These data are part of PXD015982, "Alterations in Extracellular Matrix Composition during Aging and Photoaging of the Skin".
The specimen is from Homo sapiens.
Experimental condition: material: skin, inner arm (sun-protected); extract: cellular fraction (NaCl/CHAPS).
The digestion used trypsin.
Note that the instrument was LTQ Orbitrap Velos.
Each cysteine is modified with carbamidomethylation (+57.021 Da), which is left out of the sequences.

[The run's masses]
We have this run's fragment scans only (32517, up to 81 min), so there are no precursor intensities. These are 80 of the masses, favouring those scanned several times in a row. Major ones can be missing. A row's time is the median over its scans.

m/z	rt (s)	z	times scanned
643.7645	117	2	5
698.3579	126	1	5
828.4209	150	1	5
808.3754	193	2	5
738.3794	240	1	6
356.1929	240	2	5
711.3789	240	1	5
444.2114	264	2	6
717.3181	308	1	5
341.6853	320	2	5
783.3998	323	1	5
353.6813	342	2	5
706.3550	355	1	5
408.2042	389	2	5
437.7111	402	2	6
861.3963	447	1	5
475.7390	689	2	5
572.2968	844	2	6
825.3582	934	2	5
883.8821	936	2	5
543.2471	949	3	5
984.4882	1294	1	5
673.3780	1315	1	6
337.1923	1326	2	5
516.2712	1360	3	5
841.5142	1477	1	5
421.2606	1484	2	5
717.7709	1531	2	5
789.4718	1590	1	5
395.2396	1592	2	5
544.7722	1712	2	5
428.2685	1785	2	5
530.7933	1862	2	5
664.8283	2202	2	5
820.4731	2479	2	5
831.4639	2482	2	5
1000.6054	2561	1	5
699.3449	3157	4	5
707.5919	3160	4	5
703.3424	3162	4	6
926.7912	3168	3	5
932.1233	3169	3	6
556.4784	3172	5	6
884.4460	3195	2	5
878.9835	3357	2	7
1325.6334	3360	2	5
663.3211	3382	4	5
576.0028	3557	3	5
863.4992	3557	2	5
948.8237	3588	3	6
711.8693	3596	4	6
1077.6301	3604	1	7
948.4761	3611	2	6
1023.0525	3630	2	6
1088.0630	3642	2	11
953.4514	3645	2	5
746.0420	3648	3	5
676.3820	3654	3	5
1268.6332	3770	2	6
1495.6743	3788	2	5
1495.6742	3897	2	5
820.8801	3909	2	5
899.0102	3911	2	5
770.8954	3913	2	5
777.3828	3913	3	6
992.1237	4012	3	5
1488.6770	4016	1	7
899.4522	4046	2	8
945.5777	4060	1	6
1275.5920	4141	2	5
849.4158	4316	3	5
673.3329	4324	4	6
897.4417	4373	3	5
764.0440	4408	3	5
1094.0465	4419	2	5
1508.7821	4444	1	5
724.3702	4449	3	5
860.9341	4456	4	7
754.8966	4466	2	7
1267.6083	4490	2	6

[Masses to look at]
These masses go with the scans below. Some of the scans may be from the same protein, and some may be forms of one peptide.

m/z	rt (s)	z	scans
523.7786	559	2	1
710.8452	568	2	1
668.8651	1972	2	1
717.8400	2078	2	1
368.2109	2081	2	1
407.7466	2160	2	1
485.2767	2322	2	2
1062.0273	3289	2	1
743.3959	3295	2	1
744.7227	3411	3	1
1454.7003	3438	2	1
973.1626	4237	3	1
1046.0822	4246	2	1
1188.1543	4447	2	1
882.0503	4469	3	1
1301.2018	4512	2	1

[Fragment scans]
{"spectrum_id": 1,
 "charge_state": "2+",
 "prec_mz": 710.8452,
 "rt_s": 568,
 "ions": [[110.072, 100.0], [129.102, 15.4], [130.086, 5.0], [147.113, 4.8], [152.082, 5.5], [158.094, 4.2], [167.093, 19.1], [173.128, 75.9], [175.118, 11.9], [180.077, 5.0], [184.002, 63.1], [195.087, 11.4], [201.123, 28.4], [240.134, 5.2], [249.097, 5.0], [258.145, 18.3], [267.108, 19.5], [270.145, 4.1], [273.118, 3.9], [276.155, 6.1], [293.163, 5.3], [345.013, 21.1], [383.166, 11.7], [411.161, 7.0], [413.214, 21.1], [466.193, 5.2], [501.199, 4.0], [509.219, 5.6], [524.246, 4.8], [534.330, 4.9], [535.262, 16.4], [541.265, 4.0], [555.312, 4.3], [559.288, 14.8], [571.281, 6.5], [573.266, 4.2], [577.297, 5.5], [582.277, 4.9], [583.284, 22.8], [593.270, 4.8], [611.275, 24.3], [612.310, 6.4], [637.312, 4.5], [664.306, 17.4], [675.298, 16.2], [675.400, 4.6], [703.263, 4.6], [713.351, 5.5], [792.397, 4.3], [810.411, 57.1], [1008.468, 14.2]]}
Top hit: SLSEGHPTAQHEK
Confidence in the match: secure, 99%
Fragment annotation: imm. H = 110.07; y1-H2O+ = 129.10; y1-NH3+ = 130.09; y1+ = 147.11; int GH-CO = 167.09; a2+ = 173.13; int GH = 195.09; b2+ = 201.12; int HE-H2O = 249.10; y2-H2O+ = 258.15; int HE = 267.11; b3-H2O+ = 270.15; y2+ = 276.16; int SEGH = 411.16; y3+ = 413.21; y4-NH3+ = 524.25; int PTAQH = 535.26; y4+ = 541.27; b11++ = 573.27; a6+ = 583.28; b6-H2O+ = 593.27; b6+ = 611.28; y5+ = 612.31; int PTAQHE = 664.31; y6+ = 713.35; y7-H2O+ = 792.40; y7+ = 810.41; b10+ = 1008.47

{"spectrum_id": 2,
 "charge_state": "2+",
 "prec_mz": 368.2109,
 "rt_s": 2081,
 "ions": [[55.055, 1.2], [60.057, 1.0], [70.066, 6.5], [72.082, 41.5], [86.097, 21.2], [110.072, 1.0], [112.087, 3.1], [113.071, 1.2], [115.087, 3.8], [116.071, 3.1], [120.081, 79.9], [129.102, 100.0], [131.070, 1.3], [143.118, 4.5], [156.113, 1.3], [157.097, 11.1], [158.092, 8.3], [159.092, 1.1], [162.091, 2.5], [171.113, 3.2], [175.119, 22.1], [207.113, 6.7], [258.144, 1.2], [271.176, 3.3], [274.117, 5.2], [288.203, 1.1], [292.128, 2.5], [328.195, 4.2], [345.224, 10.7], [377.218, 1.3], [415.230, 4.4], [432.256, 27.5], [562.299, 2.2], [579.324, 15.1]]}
Top hit: GVFSGLR
Confidence in the match: secure, 99%
Fragment annotation: imm. V = 72.08; imm. L/I = 86.10; imm. R-NH3 = 112.09; imm. F = 120.08; a2+ = 129.10; int GL-CO = 143.12; b2+ = 157.10; y1-NH3+ = 158.09; int GL = 171.11; y1+ = 175.12; int SGL = 258.14; y2-NH3+ = 271.18; int FSG-H2O = 274.12; y2+ = 288.20; int FSG = 292.13; y3-NH3+ = 328.20; y3+ = 345.22; y4-NH3+ = 415.23; y4+ = 432.26; y5-NH3+ = 562.30; y5+ = 579.32

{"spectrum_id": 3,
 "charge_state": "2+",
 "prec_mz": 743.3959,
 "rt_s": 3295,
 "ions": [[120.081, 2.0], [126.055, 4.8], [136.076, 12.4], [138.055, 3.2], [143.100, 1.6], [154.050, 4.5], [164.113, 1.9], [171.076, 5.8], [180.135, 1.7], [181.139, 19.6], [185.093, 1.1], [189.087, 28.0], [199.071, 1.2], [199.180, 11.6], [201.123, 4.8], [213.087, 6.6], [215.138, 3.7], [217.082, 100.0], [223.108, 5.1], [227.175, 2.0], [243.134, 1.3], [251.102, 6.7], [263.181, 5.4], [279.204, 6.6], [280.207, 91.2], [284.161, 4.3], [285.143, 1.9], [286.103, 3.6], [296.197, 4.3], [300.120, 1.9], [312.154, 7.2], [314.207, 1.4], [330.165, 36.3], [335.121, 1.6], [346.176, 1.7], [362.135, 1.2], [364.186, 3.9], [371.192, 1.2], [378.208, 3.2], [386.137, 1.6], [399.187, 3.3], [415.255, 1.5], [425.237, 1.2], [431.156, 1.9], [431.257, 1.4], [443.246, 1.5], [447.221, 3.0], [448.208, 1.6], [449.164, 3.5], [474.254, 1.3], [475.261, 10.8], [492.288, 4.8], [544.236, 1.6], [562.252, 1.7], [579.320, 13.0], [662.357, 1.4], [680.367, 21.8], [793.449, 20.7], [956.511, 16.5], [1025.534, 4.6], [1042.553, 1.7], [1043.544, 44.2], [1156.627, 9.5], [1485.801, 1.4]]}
Top hit: ISEIRQM[Oxidation]SGAHIK
Confidence in the match: probable, 85%
Other possibilities: something unlisted, outside chance, 15%
Fragment annotation: b2+ = 201.12; b3-H2O+ = 312.15; b3+ = 330.17; y7-H2O++ = 371.19; a4+ = 415.26; b4-H2O+ = 425.24; b4+ = 443.25; y9-H2O+ = 1025.53; y9+ = 1043.54; y10+ = 1156.63

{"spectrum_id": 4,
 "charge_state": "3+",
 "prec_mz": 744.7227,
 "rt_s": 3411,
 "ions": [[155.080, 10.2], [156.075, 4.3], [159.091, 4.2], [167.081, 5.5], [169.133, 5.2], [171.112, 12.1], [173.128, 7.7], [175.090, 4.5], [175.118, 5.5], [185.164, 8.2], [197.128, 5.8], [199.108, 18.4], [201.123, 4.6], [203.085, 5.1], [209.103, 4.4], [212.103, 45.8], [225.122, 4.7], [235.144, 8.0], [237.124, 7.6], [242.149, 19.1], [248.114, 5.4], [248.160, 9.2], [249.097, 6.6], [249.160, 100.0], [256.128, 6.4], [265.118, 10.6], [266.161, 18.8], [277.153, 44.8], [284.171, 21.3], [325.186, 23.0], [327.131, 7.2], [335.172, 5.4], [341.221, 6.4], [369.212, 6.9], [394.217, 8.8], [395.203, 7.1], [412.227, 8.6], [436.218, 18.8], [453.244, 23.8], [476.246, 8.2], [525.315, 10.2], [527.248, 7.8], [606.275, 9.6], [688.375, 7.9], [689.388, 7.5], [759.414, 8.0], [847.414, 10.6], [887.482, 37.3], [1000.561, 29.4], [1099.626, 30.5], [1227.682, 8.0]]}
Top hit: YLMASDPNLQVLGAAYIQHK
Confidence in the match: secure, 99%
Fragment annotation: int LG = 171.11; int MA-CO = 175.09; int MA = 203.09; int PN = 212.10; int LQ = 242.15; a2+ = 249.16; y2-H2O+ = 266.16; b2+ = 277.15; y2+ = 284.17; int PNL = 325.19; int DPN = 327.13; int LQV = 341.22; y3-H2O+ = 394.22; y3-NH3+ = 395.20; y3+ = 412.23; int PNLQ = 453.24; y4+ = 525.32; y5+ = 688.38; y6+ = 759.41; y8+ = 887.48; y9+ = 1000.56; y10+ = 1099.63; y11+ = 1227.68
Likely interfering peptide: TPGIWLLHCHVTDHIHAGMETTYTVLQNEDTK, 5+, precursor 744.36. Ions: b2+ = 199.11; y2+ = 248.16; b3+ = 256.13; b4+ = 369.21; y5+ = 606.28; y7+ = 847.41

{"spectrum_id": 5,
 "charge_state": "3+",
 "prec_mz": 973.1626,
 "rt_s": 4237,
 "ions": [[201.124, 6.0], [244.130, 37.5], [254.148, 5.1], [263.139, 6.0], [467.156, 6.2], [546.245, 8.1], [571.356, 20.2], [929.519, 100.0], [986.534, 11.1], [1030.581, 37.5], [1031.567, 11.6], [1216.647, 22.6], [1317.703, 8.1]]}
Top hit: SGVISDTELQQALSNGTWTPFNPVTVR
Confidence in the match: uncertain, 60%
Other possibilities: something unlisted, uncertain, 40%
Fragment annotation: int IS = 201.12; b3+ = 244.13; y5+ = 571.36; y8+ = 929.52; y9+ = 1030.58; y10+ = 1216.65; y11+ = 1317.70

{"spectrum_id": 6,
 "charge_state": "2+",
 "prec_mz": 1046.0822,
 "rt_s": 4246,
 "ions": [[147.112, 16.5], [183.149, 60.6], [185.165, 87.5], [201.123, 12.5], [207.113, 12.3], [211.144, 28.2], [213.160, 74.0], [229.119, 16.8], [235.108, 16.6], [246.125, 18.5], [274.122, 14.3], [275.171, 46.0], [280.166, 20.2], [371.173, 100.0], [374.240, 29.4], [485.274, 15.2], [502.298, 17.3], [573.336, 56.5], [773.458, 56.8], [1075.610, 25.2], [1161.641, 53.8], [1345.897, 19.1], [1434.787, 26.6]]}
Top hit: VLFSPICLSTSLSLAQVGAK
Confidence in the match: probable, 90%
Fragment annotation: y1+ = 147.11; int PI-CO = 183.15; a2+ = 185.17; y2-NH3+ = 201.12; int FS-CO = 207.11; int PI = 211.14; b2+ = 213.16; int FS = 235.11; int IC-CO = 246.13; int IC = 274.12; y3+ = 275.17; int PIC = 371.17; y4+ = 374.24; y5-NH3+ = 485.27; y5+ = 502.30; y6+ = 573.34; y8+ = 773.46; y12+ = 1161.64

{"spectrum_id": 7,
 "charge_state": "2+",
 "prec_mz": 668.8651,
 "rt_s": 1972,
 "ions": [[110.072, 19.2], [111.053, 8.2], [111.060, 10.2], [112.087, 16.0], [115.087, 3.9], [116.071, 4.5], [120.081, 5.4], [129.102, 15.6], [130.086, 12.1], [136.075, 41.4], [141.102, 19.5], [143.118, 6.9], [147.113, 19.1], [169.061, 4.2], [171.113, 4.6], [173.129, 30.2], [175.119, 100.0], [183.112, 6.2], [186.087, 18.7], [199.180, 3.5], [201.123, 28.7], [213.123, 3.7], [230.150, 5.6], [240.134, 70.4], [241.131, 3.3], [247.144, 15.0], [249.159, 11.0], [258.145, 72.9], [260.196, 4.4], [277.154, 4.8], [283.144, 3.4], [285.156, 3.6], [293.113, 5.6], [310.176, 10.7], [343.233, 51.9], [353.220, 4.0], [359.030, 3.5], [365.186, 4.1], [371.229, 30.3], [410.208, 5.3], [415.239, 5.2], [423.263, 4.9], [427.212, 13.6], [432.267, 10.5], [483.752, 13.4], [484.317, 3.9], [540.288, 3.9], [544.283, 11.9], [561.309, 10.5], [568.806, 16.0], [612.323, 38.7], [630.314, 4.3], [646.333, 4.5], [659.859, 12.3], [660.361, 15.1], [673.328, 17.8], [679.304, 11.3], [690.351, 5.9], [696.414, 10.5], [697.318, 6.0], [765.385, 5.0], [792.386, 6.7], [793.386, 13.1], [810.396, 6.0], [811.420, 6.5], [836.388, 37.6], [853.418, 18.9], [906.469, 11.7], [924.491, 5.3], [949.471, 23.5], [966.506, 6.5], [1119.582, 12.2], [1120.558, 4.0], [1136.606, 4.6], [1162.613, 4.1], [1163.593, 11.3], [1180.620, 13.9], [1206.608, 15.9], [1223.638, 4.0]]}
Top hit: none found

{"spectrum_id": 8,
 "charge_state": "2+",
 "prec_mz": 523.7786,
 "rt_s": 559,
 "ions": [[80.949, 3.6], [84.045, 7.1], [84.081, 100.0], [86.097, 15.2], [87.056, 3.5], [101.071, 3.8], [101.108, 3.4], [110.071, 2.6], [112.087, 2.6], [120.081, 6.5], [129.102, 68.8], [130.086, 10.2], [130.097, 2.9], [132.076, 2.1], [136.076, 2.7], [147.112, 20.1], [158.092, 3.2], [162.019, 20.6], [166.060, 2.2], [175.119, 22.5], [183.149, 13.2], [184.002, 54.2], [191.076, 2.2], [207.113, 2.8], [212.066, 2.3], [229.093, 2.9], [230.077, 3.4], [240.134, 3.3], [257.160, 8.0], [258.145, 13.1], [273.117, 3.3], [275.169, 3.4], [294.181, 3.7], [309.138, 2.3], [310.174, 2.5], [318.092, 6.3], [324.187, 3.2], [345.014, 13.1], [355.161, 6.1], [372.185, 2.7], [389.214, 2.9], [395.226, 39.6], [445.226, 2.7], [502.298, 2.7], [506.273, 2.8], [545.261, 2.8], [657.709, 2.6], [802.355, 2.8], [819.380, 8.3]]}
Top hit: KVDSDLNQK
Confidence in the match: secure, 99%
Fragment annotation: imm. Q-NH3 = 84.05; imm. K-NH3 = 84.08; imm. L/I = 86.10; imm. N = 87.06; imm. Q = 101.07; a1+ = 101.11; y1-H2O+ = 129.10; y1-NH3+ = 130.09; y1+ = 147.11; y2-H2O+ = 257.16; y2-NH3+ = 258.15; y2+ = 275.17; y3-NH3+ = 372.19; y3+ = 389.21; y4+ = 502.30; b5+ = 545.26; y7-NH3+ = 802.36; y7+ = 819.38

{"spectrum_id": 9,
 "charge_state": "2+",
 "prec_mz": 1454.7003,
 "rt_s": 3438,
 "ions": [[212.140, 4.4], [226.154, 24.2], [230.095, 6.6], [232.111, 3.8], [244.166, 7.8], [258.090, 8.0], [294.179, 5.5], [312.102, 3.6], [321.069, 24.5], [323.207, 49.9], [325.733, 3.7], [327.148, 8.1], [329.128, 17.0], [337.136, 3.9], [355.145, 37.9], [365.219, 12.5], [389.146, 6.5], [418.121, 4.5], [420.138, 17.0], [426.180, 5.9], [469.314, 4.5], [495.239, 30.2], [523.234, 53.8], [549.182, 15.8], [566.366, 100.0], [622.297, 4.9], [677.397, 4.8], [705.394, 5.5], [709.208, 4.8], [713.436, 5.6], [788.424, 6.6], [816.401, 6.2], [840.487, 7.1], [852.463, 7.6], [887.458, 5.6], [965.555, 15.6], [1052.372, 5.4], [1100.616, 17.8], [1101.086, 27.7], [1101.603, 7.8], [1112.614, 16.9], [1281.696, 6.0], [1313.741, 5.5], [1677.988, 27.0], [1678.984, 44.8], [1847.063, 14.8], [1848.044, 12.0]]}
Top hit: CCVECPPCPAPPVAGPSVFLFPPKPK
Confidence in the match: probable, 90%
Fragment annotation: y2-H2O+ = 226.15; y2+ = 244.17; int PPV = 294.18; b2+ = 321.07; int PPK = 323.21; int CPA = 329.13; int CPP = 355.15; int APPV = 365.22; int CVE = 389.15; b3+ = 420.14; int PCPA = 426.18; y4+ = 469.31; int PPCPA = 523.23; b4+ = 549.18; y5+ = 566.37; b5+ = 709.21; y6+ = 713.44; y21++ = 1100.62; y16+ = 1677.99; y16+ iso1 = 1678.98

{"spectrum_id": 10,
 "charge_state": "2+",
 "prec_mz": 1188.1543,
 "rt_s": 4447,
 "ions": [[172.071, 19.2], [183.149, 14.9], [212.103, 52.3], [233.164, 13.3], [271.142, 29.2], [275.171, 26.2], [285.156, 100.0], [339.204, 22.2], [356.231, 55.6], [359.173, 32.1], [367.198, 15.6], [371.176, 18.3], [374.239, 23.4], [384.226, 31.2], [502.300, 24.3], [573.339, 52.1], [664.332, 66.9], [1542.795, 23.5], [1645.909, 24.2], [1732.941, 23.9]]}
Against scan 6, the neutral mass is about 284.14 Da heavier. Recurring here: scan 6's y3+, y4+, y5+ and y6+.
Top hit: LGNVLFSPICLSTSLSLAQVGAK
Confidence in the match: probable, 90%
Fragment annotation: int GN = 172.07; int GNV = 271.14; y3+ = 275.17; b3+ = 285.16; y4-H2O+ = 356.23; b4-NH3+ = 367.20; int PIC = 371.18; y4+ = 374.24; b4+ = 384.23; y5+ = 502.30; y6+ = 573.34

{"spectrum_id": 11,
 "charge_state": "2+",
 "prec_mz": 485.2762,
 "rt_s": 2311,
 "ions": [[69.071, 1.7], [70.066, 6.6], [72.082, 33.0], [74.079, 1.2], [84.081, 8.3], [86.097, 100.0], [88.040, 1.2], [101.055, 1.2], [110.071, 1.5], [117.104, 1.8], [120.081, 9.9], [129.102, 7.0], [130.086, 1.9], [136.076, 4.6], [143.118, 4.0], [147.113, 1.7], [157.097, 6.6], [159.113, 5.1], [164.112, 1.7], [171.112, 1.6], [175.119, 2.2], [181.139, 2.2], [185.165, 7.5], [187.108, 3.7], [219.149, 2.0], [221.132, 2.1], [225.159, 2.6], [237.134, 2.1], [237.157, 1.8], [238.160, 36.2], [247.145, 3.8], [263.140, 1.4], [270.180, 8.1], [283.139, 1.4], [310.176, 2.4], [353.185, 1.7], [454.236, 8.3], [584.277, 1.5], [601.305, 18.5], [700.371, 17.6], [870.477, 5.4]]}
Top hit: VGIVFTDGR[Label:13C(6)]
Confidence in the match: uncertain, 50%
Other possibilities: VGLVFTDGR[Label:13C(6)], uncertain, 50%
Fragment annotation, assuming the first: imm. V = 72.08; imm. L/I = 86.10; imm. D = 88.04; imm. F = 120.08; a2+ = 129.10; int GI-CO = 143.12; b2+ = 157.10; y1-NH3+ = 164.11; int GI = 171.11; y1+ = 181.14; int VF-CO = 219.15; y2-NH3+ = 221.13; y2+ = 238.16; int VF = 247.15; b3+ = 270.18; y3+ = 353.19; y4+ = 454.24; y5-NH3+ = 584.28; y5+ = 601.31; y6+ = 700.37; y8+ = 870.48

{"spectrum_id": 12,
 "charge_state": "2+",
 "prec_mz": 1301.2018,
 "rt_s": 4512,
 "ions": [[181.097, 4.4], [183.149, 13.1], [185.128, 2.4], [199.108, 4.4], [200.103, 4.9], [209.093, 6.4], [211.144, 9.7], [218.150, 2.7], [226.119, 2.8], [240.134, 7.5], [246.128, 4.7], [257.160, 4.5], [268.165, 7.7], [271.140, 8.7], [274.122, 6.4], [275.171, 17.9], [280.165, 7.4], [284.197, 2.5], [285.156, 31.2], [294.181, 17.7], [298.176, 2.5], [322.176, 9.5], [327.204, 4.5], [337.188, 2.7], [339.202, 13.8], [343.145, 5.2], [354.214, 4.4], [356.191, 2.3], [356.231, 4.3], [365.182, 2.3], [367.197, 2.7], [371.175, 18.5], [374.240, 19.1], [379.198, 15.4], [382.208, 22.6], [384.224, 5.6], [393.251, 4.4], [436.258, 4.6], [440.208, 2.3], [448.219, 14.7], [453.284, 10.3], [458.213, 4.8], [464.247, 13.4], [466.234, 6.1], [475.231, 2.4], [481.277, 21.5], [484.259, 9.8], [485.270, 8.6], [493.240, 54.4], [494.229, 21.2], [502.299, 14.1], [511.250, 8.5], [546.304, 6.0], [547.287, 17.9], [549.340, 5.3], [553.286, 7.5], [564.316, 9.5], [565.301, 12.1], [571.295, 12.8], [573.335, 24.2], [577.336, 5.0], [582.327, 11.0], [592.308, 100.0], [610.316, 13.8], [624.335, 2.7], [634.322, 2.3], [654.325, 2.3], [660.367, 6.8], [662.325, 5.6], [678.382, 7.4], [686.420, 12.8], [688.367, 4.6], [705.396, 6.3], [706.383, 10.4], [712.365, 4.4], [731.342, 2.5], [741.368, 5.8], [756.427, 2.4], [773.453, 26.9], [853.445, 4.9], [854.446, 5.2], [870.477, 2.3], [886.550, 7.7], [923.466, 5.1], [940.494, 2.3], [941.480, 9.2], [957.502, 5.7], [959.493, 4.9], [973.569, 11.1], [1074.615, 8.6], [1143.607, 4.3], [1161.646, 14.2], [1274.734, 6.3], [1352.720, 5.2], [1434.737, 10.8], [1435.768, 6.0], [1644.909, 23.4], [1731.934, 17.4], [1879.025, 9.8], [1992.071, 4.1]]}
Against scan 10, this peptide measures about 226.10 Da heavier. The peaks in common include that scan's y3+, y4+, y5+ and y6+. Moved by the same mass: scan 10's b3+ to 511.25 (b5+ here), b4+ to 610.32 (b6+ here).
Top hit: EPLGNVLFSPICLSTSLSLAQVGAK
Confidence in the match: secure, 99%
Fragment annotation: int PL-CO = 183.15; int LA = 185.13; a2+ = 199.11; int AQ = 200.10; b2-H2O+ = 209.09; int PL = 211.14; y2+ = 218.15; int IC-CO = 246.13; y3-H2O+ = 257.16; int PLG = 268.17; int GNV = 271.14; int IC = 274.12; y3+ = 275.17; int SPI-H2O = 280.17; int LGN = 285.16; int SPI = 298.18; b3-H2O+ = 322.18; int NVL = 327.20; int AQVG = 356.19; y4-H2O+ = 356.23; int PIC = 371.18; y4+ = 374.24; b4-H2O+ = 379.20; int PLGN = 382.21; int LGNV = 384.22; int PLGNV = 481.28; int PICL = 484.26; y5-NH3+ = 485.27; b5-H2O+ = 493.24; b5-NH3+ = 494.23; y5+ = 502.30; b5+ = 511.25; int PICLS = 571.30; y6+ = 573.34; a6+ = 582.33; b6-H2O+ = 592.31; b6+ = 610.32; y7+ = 686.42; b7-H2O+ = 705.40; b7-NH3+ = 706.38; y8-NH3+ = 756.43; y8+ = 773.45; b8-NH3+ = 853.45; b8-NH3+ iso1 = 854.45; b8+ = 870.48; y9+ = 886.55; b9+ = 957.50; y10+ = 973.57; y11+ = 1074.62; y12+ = 1161.65; y13+ = 1274.73; y16+ = 1644.91; y17+ = 1731.93; y18+ = 1879.03; y19+ = 1992.07

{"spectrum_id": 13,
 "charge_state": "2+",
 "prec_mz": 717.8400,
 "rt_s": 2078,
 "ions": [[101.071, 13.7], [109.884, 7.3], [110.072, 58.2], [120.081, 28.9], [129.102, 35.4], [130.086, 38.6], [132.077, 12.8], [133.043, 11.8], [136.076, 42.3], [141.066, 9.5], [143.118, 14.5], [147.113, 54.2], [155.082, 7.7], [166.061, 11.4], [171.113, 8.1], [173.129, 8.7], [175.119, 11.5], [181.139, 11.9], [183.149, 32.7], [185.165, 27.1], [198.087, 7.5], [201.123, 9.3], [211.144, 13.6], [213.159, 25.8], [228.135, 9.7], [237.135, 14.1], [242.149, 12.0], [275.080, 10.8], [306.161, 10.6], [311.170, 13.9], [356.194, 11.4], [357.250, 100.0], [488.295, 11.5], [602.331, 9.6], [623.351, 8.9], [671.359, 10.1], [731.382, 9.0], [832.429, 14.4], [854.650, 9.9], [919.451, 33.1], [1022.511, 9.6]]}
Top hit: AGLNCSTENMPIK
Confidence in the match: secure, 99%
Fragment annotation: a2+ = 101.07; y1-H2O+ = 129.10; y1-NH3+ = 130.09; imm. C(cam) = 133.04; y1+ = 147.11; b3+ = 242.15; b4+ = 356.19; y3+ = 357.25; y4+ = 488.30; y5+ = 602.33; y6+ = 731.38; y7+ = 832.43; y8+ = 919.45

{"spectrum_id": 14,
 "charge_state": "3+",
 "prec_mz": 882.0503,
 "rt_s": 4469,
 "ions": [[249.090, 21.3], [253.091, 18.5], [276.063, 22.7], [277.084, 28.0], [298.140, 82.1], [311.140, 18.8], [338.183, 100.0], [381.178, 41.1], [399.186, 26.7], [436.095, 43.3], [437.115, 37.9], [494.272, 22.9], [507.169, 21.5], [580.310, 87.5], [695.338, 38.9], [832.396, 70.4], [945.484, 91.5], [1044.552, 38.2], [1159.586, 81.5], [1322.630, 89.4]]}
Top hit: M[Oxidation]ECCDVPAETLYDVLHDIEYR
Confidence in the match: secure, 99%
Fragment annotation: a2+ = 249.09; int HD = 253.09; int CD = 276.06; b2+ = 277.08; int PAE = 298.14; y2+ = 338.18; int PAET = 399.19; int CCD = 436.10; b3+ = 437.12; y4+ = 580.31; y5+ = 695.34; y6+ = 832.40; y7+ = 945.48; y8+ = 1044.55; y9+ = 1159.59; y10+ = 1322.63

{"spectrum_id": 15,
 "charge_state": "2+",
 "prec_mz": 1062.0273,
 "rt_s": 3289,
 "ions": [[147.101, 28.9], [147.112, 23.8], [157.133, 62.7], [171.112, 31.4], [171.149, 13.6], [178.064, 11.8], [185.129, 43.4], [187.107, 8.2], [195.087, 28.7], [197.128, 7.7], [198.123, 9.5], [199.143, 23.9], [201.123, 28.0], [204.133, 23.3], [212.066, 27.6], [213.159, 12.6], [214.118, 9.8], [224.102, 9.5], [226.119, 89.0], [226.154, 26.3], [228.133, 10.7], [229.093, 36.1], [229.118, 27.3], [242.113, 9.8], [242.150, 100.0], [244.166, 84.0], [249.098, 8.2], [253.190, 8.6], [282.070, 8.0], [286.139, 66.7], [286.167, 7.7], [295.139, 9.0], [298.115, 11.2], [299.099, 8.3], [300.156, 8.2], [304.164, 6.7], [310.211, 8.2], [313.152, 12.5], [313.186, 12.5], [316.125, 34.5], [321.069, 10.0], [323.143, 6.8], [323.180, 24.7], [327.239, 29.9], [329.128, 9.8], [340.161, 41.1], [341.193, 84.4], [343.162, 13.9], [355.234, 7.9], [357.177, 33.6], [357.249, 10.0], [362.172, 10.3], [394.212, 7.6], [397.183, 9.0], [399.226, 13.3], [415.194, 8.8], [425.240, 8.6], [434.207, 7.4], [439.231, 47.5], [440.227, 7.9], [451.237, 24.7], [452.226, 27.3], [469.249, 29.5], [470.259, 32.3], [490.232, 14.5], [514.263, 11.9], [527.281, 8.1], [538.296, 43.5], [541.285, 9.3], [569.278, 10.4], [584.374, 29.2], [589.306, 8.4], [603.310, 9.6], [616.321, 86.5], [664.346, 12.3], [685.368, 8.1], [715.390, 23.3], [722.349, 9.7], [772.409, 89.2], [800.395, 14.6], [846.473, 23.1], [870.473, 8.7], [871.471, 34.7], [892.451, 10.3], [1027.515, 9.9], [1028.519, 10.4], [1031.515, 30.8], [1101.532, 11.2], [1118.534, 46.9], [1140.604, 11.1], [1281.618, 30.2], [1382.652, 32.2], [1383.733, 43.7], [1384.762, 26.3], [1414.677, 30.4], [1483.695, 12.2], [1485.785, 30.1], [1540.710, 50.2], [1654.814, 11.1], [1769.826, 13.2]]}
Top hit: AIGIDLGTTYSCVGVFQHGK
Confidence in the match: probable, 90%
Fragment annotation: y1+ = 147.11; a2+ = 157.13; b2+ = 185.13; y2-NH3+ = 187.11; y2+ = 204.13; b3+ = 242.15; int GID = 286.14; int GVF = 304.16; y3-H2O+ = 323.18; a4+ = 327.24; y3+ = 341.19; b4+ = 355.23; int IGID = 399.23; y4-H2O+ = 451.24; y4-NH3+ = 452.23; y4+ = 469.25; b5+ = 470.26; y5+ = 616.32; y6+ = 715.39; y7+ = 772.41; y8+ = 871.47; y9+ = 1031.52; y10-NH3+ = 1101.53; y10+ = 1118.53; y11+ = 1281.62; y12+ = 1382.65; y13+ = 1483.70; y14+ = 1540.71; b16+ = 1654.81

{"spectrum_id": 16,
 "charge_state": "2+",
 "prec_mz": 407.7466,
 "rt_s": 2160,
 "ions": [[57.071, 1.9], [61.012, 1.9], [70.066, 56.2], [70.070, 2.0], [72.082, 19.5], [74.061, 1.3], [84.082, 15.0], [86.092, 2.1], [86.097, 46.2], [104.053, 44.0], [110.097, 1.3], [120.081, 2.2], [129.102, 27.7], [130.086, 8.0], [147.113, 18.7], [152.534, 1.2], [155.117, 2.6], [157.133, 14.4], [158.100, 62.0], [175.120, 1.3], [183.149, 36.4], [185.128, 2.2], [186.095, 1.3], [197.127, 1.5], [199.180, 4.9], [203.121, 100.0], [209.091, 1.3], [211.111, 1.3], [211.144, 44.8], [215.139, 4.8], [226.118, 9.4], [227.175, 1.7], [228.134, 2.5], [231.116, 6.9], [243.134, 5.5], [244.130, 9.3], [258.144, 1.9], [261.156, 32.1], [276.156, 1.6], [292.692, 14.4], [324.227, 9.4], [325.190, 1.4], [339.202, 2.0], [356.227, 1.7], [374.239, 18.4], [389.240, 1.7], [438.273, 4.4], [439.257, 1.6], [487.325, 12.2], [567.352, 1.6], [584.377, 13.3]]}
Top hit: MVPLLNK
Confidence in the match: secure, 99%
Fragment annotation: imm. P = 70.07; imm. V = 72.08; imm. K-NH3 = 84.08; imm. L/I = 86.10; imm. M = 104.05; y1-H2O+ = 129.10; y1-NH3+ = 130.09; y1+ = 147.11; int PL-CO = 183.15; int VP = 197.13; int LL-CO = 199.18; a2+ = 203.12; int PL = 211.14; int LL = 227.18; int LN = 228.13; b2+ = 231.12; y2-NH3+ = 244.13; y2+ = 261.16; y5++ = 292.69; int PLL = 324.23; y3-H2O+ = 356.23; y3+ = 374.24; int PLLN = 438.27; y4+ = 487.33; y5-NH3+ = 567.35; y5+ = 584.38

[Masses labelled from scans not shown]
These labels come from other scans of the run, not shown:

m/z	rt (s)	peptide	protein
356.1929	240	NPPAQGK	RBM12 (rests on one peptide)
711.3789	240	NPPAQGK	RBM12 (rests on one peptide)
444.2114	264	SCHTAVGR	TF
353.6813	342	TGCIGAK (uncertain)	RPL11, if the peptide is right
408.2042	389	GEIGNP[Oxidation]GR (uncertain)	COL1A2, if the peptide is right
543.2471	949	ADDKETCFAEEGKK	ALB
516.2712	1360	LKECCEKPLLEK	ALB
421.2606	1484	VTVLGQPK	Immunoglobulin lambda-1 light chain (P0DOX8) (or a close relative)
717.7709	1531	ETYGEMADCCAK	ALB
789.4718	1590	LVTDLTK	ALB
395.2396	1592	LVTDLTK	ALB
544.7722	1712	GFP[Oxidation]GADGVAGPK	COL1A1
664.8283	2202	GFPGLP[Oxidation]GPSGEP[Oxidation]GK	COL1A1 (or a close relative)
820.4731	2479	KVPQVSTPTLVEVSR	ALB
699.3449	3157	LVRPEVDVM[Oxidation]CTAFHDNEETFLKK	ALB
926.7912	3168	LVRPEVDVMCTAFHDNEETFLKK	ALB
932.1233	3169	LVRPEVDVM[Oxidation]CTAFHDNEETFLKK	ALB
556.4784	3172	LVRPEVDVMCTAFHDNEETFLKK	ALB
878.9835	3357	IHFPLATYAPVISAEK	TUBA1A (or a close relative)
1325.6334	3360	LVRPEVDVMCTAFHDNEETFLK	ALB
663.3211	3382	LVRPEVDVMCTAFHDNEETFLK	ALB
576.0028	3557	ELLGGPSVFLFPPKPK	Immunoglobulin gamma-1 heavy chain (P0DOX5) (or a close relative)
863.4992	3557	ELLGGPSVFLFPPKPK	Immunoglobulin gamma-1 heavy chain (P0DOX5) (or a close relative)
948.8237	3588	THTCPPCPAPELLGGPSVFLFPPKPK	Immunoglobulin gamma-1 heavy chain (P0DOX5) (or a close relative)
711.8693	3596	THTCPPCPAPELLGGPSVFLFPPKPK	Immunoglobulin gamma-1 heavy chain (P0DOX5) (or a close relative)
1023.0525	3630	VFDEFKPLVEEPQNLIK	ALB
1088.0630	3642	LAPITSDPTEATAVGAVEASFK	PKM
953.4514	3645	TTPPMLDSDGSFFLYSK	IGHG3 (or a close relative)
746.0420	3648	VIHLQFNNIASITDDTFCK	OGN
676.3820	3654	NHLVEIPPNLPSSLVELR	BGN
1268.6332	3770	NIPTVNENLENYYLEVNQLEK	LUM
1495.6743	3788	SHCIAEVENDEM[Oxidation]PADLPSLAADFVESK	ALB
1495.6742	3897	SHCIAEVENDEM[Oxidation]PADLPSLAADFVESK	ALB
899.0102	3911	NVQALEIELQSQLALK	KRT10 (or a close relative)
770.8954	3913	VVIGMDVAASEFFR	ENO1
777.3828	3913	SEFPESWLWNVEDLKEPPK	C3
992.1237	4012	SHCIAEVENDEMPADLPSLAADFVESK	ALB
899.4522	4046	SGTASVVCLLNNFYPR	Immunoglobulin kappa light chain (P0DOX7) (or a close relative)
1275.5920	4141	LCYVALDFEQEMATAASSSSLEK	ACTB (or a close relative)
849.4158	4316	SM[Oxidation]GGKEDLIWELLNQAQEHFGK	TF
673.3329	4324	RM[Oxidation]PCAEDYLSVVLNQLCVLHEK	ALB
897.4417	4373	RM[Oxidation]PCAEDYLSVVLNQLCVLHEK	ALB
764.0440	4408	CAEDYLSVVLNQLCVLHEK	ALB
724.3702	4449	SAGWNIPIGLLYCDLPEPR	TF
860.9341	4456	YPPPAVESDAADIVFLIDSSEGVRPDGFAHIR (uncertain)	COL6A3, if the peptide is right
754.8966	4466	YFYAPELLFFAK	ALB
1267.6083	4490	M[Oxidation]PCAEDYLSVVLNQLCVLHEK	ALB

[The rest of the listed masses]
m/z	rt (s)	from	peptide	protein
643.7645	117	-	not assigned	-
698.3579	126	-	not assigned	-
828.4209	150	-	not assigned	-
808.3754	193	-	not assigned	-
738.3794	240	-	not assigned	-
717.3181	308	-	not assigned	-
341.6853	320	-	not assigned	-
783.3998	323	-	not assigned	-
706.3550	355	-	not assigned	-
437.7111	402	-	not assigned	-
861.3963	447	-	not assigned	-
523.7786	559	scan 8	KVDSDLNQK	PPL
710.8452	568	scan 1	SLSEGHPTAQHEK	ACADVL
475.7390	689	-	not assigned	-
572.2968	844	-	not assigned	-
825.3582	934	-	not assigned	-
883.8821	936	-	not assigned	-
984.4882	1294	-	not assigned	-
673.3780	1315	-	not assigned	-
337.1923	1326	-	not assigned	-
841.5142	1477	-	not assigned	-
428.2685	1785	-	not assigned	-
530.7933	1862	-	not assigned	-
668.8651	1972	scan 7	not assigned	-
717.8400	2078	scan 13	AGLNCSTENMPIK	EIF2S1
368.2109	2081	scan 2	GVFSGLR	BGN (or a close relative)
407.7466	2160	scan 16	MVPLLNK	JUP
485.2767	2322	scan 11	VGIVFTDGR[Label:13C(6)] (I or L uncertain)	MATN4 (or a close relative)
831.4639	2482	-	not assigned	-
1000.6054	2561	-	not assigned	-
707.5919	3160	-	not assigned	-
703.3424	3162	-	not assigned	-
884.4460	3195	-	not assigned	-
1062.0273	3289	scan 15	AIGIDLGTTYSCVGVFQHGK	HSPA1A (or a close relative)
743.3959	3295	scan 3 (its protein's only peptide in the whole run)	ISEIRQM[Oxidation]SGAHIK	PCBP4 (rests on one peptide)
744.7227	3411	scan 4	YLMASDPNLQVLGAAYIQHK	PKP3
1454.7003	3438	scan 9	CCVECPPCPAPPVAGPSVFLFPPKPK	IGHG2
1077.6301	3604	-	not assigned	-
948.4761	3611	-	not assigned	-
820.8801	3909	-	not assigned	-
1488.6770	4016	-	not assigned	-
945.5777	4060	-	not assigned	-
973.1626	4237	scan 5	SGVISDTELQQALSNGTWTPFNPVTVR (uncertain)	PDCD6, if the peptide is right
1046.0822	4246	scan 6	VLFSPICLSTSLSLAQVGAK	SERPINB5
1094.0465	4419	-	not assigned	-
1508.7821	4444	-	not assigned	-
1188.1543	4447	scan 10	LGNVLFSPICLSTSLSLAQVGAK	SERPINB5
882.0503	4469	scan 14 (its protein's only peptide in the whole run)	M[Oxidation]ECCDVPAETLYDVLHDIEYR	STARD10 (rests on one peptide)
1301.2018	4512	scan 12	EPLGNVLFSPICLSTSLSLAQVGAK	SERPINB5

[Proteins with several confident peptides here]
- Scans 6, 10 and 12: 3 peptides of Serpin B5 (SERPINB5, P36952). These scans cover residues 23-47 of its 375 residues.